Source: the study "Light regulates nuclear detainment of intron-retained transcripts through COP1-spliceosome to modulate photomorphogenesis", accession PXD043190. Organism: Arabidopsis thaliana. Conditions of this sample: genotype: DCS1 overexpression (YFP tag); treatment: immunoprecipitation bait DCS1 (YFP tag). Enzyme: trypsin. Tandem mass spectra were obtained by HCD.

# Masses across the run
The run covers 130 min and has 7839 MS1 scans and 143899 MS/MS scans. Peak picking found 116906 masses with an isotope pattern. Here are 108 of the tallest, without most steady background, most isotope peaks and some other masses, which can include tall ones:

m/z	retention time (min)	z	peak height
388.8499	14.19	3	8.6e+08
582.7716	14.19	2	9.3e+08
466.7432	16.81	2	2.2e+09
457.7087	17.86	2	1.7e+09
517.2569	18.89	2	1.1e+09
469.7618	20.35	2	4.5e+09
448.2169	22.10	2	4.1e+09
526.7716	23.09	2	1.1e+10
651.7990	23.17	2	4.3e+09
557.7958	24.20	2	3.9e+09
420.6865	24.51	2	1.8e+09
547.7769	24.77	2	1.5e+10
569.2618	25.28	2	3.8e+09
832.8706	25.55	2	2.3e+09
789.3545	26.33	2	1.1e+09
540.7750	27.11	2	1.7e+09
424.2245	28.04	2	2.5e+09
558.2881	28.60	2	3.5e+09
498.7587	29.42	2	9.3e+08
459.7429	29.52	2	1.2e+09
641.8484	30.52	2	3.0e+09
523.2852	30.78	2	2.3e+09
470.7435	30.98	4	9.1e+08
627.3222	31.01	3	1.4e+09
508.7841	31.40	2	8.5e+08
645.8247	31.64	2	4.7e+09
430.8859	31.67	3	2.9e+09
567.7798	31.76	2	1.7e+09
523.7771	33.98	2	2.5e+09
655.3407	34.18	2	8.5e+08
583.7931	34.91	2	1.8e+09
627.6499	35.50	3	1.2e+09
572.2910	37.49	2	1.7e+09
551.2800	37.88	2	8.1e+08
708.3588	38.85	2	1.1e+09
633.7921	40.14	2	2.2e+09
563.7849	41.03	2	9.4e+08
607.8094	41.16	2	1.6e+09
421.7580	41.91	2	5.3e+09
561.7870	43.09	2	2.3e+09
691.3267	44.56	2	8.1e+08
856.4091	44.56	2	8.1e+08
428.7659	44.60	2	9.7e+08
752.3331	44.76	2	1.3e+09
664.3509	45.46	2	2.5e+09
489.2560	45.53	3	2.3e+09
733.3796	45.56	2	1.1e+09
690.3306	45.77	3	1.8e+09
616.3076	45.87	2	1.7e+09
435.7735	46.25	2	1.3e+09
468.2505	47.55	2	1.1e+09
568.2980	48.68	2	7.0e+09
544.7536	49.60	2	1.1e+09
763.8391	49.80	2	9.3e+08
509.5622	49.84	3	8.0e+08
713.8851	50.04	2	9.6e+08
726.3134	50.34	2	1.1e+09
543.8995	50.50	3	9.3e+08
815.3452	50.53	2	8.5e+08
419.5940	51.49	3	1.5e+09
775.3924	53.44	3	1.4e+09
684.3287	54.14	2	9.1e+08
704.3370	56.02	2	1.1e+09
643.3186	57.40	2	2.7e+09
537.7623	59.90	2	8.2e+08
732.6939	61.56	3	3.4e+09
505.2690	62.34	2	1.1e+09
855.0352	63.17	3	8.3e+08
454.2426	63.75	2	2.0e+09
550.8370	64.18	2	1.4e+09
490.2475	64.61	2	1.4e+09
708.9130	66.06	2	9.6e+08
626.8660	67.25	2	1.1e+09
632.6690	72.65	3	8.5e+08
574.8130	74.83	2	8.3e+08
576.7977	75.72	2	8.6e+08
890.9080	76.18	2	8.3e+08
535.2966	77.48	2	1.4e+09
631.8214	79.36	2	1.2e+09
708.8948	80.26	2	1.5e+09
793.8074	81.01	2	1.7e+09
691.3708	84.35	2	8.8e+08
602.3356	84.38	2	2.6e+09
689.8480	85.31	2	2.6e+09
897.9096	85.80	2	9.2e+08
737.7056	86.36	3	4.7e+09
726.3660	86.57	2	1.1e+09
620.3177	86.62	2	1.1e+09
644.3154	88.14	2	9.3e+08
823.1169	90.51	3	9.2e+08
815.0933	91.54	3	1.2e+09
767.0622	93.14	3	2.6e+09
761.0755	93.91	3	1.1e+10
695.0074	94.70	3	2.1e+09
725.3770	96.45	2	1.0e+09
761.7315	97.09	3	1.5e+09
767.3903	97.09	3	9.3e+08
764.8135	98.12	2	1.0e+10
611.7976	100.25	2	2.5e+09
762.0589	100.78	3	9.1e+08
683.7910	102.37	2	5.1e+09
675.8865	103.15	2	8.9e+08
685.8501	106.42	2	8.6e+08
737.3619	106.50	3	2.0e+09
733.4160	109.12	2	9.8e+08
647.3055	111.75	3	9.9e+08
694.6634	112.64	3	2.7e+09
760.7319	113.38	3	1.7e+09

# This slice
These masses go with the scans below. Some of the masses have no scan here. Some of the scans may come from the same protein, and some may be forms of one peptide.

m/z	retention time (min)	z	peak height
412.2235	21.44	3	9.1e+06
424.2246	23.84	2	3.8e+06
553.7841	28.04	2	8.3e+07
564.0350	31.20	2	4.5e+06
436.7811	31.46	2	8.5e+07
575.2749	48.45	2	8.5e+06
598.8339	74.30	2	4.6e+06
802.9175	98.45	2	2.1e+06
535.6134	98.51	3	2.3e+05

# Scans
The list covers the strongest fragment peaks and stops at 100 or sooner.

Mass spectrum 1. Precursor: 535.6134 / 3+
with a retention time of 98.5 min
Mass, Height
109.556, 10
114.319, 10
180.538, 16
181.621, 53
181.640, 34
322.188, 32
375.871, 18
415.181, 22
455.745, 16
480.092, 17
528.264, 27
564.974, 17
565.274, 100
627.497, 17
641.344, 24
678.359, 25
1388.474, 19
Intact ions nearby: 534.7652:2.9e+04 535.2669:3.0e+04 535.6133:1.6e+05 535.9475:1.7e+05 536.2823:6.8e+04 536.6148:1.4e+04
Interpreted peaks: 322.188 = y2; 415.181 = internal-PTSE; 528.264 = b5; 565.274 = y4; 641.344 = b6; 678.359 = y5
Top hit: LPTSEIANTINEFR (strong)
Source protein: K(+) efflux antiporter 1, chloroplastic (KEA1, Q9ZTZ7)

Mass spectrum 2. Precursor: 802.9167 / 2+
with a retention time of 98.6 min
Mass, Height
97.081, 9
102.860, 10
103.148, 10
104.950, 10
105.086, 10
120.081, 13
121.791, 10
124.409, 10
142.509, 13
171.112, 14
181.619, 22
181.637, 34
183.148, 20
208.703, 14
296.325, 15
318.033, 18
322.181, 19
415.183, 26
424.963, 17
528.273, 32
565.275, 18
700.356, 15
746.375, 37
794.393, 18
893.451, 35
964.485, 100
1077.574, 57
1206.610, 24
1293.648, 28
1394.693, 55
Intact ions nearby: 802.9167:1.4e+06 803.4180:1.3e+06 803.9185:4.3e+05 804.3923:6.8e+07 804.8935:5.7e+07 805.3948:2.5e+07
Interpreted peaks: 120.081 = F immonium; 183.148 = a2; 415.183 = internal-PTSE; 528.273 = b5; 565.275 = y4; 746.375 = y13^2; 794.393 = prec-NH3^2; 893.451 = y7; 964.485 = y8; 1077.574 = y9; 1206.610 = y10; 1293.648 = y11; 1394.693 = y12
Top hit: LPTSEIANTINEFR (very strong)
Source protein: K(+) efflux antiporter 1, chloroplastic (KEA1, Q9ZTZ7)

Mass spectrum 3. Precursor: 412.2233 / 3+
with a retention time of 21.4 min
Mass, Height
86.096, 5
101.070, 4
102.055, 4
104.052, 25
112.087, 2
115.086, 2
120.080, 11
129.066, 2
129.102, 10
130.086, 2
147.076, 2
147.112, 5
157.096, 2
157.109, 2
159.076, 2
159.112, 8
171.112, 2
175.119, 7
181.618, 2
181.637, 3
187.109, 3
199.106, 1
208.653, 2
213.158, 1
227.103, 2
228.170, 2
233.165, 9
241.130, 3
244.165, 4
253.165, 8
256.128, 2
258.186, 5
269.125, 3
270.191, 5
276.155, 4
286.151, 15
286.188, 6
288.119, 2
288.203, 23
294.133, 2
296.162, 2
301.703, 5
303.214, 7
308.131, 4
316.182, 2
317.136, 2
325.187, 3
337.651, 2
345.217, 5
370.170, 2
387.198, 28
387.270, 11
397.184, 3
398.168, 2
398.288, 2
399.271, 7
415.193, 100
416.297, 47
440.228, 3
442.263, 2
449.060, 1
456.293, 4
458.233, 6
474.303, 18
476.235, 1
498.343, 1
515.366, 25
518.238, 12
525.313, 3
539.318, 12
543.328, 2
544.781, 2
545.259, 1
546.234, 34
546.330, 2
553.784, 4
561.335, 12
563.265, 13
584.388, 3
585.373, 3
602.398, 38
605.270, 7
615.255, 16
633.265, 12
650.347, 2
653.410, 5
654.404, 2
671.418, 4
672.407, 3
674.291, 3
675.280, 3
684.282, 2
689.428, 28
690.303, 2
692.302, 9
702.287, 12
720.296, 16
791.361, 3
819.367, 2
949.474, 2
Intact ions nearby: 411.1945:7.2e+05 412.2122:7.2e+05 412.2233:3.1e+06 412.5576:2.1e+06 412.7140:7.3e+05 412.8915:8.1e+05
Interpreted peaks: 86.096 = L/I immonium; 102.055 = E immonium; 104.052 = M immonium; 112.087 = R-NH3 immonium; 129.102 = y1-H2O; 130.086 = y1-NH3; 147.112 = y1; 159.112 = internal-SV-CO; 187.109 = internal-SV; 208.653 = y3^2; 213.158 = internal-VL; 258.186 = y4^2; 269.125 = b2-NH3; 270.191 = internal-LR; 286.151 = b2; 286.188 = y2-NH3; 301.703 = y5^2; 303.214 = y2; 308.131 = b5-H2O^2; 317.136 = b5^2; 345.217 = y6^2; 387.198 = a3; 397.184 = b3-H2O; 398.168 = b3-NH3; 398.288 = y3-H2O; 399.271 = y3-NH3; 415.193 = b3; 416.297 = y3; 456.293 = internal-SVLR; 498.343 = y4-NH3; 515.366 = y4; 518.238 = a4; 544.781 = b9^2; 546.234 = b4; 584.388 = y5-H2O; 585.373 = y5-NH3; 602.398 = y5; 605.270 = a5; 615.255 = b5-H2O; 633.265 = b5; 671.418 = y6-H2O; 672.407 = y6-NH3; 689.428 = y6; 692.302 = a6; 702.287 = b6-H2O; 720.296 = b6; 819.367 = b7
Top hit: REEMSSVLRK (very strong)
Source protein: Large ribosomal subunit protein eL36x (RPL36C, Q9LZ57) (or a close relative)

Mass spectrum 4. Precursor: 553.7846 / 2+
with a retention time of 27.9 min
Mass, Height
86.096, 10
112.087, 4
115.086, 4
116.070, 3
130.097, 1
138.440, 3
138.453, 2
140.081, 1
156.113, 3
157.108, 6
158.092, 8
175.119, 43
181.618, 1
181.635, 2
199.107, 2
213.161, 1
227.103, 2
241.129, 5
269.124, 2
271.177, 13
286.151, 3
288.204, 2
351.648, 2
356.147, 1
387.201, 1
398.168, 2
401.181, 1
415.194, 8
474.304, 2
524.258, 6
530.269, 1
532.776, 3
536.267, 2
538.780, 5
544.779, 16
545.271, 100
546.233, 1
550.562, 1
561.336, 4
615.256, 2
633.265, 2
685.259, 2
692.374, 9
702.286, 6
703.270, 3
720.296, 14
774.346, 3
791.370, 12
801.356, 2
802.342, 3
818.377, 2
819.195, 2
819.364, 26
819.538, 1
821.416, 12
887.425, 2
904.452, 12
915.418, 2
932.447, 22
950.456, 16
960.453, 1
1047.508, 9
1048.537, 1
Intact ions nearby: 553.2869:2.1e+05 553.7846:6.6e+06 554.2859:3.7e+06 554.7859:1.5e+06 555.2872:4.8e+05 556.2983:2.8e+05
Compared with scan 3, the neutral mass is about 128.09 Da lighter. The peaks in common include scan 3's b2, b3, b4, b5, b6 and b7. Moved by the same mass: scan 3's y2 to 175.119 (y1 here), y3 to 288.204 (y2 here), y5 to 474.304 (y4 here), y6 to 561.336 (y5 here).
Interpreted peaks: 86.096 = L/I immonium; 112.087 = R-NH3 immonium; 157.108 = y1-H2O; 158.092 = y1-NH3; 175.119 = y1; 213.161 = internal-VL; 269.124 = b2-NH3; 271.177 = y2-NH3; 286.151 = b2; 288.204 = y2; 351.648 = b6-H2O^2; 387.201 = a3; 398.168 = b3-NH3; 401.181 = b7-H2O^2; 415.194 = b3; 474.304 = y4; 544.779 = prec-H2O^2; 545.271 = prec-NH3^2; 546.233 = b4; 561.336 = y5; 615.256 = b5-H2O; 633.265 = b5; 692.374 = y6; 702.286 = b6-H2O; 703.270 = b6-NH3; 720.296 = b6; 791.370 = a7; 801.356 = b7-H2O; 802.342 = b7-NH3; 819.364 = b7; 821.416 = y7; 904.452 = a8; 915.418 = b8-NH3; 932.447 = b8; 950.456 = y8
Top hit: REEMSSVLR (very strong)
Source protein: Large ribosomal subunit protein eL36x (RPL36C, Q9LZ57) (or a close relative)

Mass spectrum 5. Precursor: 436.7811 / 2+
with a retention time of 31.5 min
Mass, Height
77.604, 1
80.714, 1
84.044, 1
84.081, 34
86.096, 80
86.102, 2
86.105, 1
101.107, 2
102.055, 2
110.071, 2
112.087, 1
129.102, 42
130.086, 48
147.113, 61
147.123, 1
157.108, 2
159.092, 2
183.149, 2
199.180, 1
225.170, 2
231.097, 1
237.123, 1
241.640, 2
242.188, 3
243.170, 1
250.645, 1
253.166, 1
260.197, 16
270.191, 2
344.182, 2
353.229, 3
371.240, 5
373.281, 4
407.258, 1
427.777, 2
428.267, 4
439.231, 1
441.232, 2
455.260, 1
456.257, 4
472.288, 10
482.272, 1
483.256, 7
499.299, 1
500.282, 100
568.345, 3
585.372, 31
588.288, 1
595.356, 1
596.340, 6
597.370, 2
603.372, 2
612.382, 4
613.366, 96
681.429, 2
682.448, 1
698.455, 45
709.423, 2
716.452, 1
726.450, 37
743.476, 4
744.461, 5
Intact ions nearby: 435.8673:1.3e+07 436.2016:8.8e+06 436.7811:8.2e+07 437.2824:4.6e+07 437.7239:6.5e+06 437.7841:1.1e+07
Interpreted peaks: 84.044 = E-H2O immonium; 84.081 = K-NH3 immonium; 86.096 = L/I immonium; 101.107 = K immonium; 102.055 = E immonium; 112.087 = R-NH3 immonium; 129.102 = y1-H2O; 130.086 = y1-NH3; 147.113 = y1; 231.097 = internal-TE; 241.640 = b4-H2O^2; 242.188 = y2-H2O; 243.170 = y2-NH3; 250.645 = b4^2; 253.166 = b2-NH3; 260.197 = y2; 270.191 = b2; 344.182 = internal-ITE; 353.229 = b3-H2O; 371.240 = b3; 373.281 = y3; 427.777 = prec-H2O^2; 428.267 = prec-NH3^2; 472.288 = a4; 482.272 = b4-H2O; 483.256 = b4-NH3; 500.282 = b4; 585.372 = a5; 595.356 = b5-H2O; 596.340 = b5-NH3; 603.372 = y5; 613.366 = b5; 698.455 = a6; 709.423 = b6-NH3; 716.452 = y6; 726.450 = b6
Top hit: RITELLK (very strong)
Source protein: Large ribosomal subunit protein eL36x (RPL36C, Q9LZ57) (or a close relative)

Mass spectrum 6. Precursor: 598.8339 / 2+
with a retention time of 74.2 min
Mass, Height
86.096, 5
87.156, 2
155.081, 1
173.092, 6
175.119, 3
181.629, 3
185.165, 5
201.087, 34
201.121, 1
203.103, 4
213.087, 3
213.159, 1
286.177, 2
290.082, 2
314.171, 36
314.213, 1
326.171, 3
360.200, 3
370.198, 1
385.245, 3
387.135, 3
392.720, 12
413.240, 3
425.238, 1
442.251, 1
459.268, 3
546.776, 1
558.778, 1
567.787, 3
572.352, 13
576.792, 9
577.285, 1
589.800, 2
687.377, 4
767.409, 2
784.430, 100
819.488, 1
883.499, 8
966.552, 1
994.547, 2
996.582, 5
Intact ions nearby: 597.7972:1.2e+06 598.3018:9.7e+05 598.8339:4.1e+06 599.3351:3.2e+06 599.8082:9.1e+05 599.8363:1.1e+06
Interpreted peaks: 86.096 = L/I immonium; 173.092 = a2; 175.119 = y1; 185.165 = internal-LV-CO; 201.087 = b2; 213.087 = internal-PD; 213.159 = internal-LV; 286.177 = a3; 314.171 = b3; 326.171 = internal-PDI; 360.200 = y3; 385.245 = a4; 392.720 = y7^2; 413.240 = b4; 425.238 = internal-LVPD; 442.251 = y8^2; 459.268 = y4; 572.352 = y5; 687.377 = y6; 767.409 = y7-NH3; 784.430 = y7; 883.499 = y8; 996.582 = y9
Top hit: AELVPDIVGQR (very strong)
Source protein: K(+) efflux antiporter 1, chloroplastic (KEA1, Q9ZTZ7)

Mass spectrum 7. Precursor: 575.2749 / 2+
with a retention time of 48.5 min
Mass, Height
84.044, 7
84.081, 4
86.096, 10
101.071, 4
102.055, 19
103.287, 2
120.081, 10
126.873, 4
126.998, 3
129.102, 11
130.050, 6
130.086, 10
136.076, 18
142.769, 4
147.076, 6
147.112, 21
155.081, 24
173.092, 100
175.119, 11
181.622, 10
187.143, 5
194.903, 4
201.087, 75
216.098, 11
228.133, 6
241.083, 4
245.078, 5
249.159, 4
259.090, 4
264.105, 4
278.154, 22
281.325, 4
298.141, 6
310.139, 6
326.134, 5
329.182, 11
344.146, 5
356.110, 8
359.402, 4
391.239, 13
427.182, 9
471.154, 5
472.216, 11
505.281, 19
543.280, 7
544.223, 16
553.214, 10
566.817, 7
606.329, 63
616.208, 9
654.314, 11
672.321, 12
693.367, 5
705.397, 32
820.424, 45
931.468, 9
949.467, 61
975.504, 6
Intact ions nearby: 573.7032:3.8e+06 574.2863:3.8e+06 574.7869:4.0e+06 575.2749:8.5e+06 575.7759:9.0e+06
Interpreted peaks: 84.044 = E-H2O immonium; 84.081 = K-NH3 immonium; 86.096 = L/I immonium; 102.055 = E immonium; 129.102 = y1-H2O; 130.086 = y1-NH3; 147.112 = y1; 173.092 = a2; 201.087 = b2; 216.098 = internal-TN; 228.133 = internal-NI; 245.078 = internal-ED; 278.154 = y2; 326.134 = internal-EDV-H2O; 329.182 = internal-TNI; 344.146 = internal-EDV; 391.239 = y3; 505.281 = y4; 544.223 = b5; 606.329 = y5; 705.397 = y6; 820.424 = y7; 949.467 = y8
Top hit: AEEDVTNIMK (very strong)
Source protein: K(+) efflux antiporter 1, chloroplastic (KEA1, Q9ZTZ7)

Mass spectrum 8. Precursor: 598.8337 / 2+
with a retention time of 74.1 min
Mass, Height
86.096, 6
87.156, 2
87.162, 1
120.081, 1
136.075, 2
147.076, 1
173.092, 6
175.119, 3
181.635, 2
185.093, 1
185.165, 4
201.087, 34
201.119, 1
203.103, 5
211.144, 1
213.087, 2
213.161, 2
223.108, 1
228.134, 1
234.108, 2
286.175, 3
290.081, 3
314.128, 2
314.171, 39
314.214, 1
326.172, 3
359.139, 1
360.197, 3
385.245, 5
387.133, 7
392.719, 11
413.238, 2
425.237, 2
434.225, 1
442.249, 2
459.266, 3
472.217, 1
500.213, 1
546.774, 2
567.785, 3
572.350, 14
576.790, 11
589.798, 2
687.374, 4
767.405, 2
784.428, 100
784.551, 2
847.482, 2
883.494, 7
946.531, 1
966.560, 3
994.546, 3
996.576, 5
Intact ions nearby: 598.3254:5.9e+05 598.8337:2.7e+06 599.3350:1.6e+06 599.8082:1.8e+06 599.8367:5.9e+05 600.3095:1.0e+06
The same precursor as scan 6 and at about the same time. Shared peaks include scan 6's y4, y5, y6, y7, y7^2, y8, y8^2 and y9.
Interpreted peaks: 86.096 = L/I immonium; 173.092 = a2; 175.119 = y1; 185.093 = internal-PD-CO; 185.165 = internal-LV-CO; 201.087 = b2; 213.087 = internal-PD; 213.161 = internal-LV; 286.175 = a3; 314.171 = b3; 326.172 = internal-PDI; 360.197 = y3; 385.245 = a4; 392.719 = y7^2; 413.238 = b4; 425.237 = internal-LVPD; 442.249 = y8^2; 459.266 = y4; 572.350 = y5; 687.374 = y6; 767.405 = y7-NH3; 784.428 = y7; 883.494 = y8; 996.576 = y9
Top hit: AELVPDIVGQR (very strong)
Source protein: K(+) efflux antiporter 1, chloroplastic (KEA1, Q9ZTZ7)

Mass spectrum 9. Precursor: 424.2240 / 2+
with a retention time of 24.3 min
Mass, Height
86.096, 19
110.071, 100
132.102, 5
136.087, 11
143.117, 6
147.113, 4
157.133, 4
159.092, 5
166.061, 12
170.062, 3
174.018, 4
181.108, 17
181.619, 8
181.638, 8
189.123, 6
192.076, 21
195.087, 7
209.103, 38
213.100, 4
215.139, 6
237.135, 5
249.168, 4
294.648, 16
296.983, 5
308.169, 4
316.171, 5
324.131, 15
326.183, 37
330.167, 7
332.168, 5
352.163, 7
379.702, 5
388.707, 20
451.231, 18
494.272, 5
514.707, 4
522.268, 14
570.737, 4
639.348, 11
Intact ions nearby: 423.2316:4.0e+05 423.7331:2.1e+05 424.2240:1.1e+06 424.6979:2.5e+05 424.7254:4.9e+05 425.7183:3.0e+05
Interpreted peaks: 86.096 = L/I immonium; 110.071 = H immonium; 132.102 = y1; 181.108 = a2; 189.123 = y2; 195.087 = internal-HG; 209.103 = b2; 237.135 = internal-VH; 308.169 = y3-H2O; 324.131 = b3; 326.183 = y3; 330.167 = b6^2; 352.163 = internal-HDV; 379.702 = y7-H2O^2; 388.707 = y7^2; 451.231 = internal-HDVV; 494.272 = a5; 522.268 = b5; 639.348 = y6
Top hit: AHDVVHGL (very strong)
Source protein: K(+) efflux antiporter 1, chloroplastic (KEA1, Q9ZTZ7)

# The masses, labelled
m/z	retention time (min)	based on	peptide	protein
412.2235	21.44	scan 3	REEMSSVLRK	RPL36C (or a close relative)
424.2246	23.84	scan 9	AHDVVHGL	KEA1
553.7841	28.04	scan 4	REEMSSVLR	RPL36C (or a close relative)
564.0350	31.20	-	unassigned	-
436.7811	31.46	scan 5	RITELLK	RPL36C (or a close relative)
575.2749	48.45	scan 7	AEEDVTNIMK	KEA1
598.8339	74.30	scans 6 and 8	AELVPDIVGQR	KEA1
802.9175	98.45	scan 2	LPTSEIANTINEFR	KEA1
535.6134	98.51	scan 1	LPTSEIANTINEFR	KEA1

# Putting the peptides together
- Scans 1, 2, 6, 7, 8 and 9: 4 peptides of K(+) efflux antiporter 1, chloroplastic (KEA1, Q9ZTZ7). These scans cover residues 312-321, 405-415, 1093-1100 and 1131-1144 of its 1193 residues.
- Scans 3, 4 and 5: 3 peptides of Large ribosomal subunit protein eL36x (RPL36C, Q9LZ57). These scans cover residues 55-61 and 86-95 of its 108 residues. Each could also come from a close relative.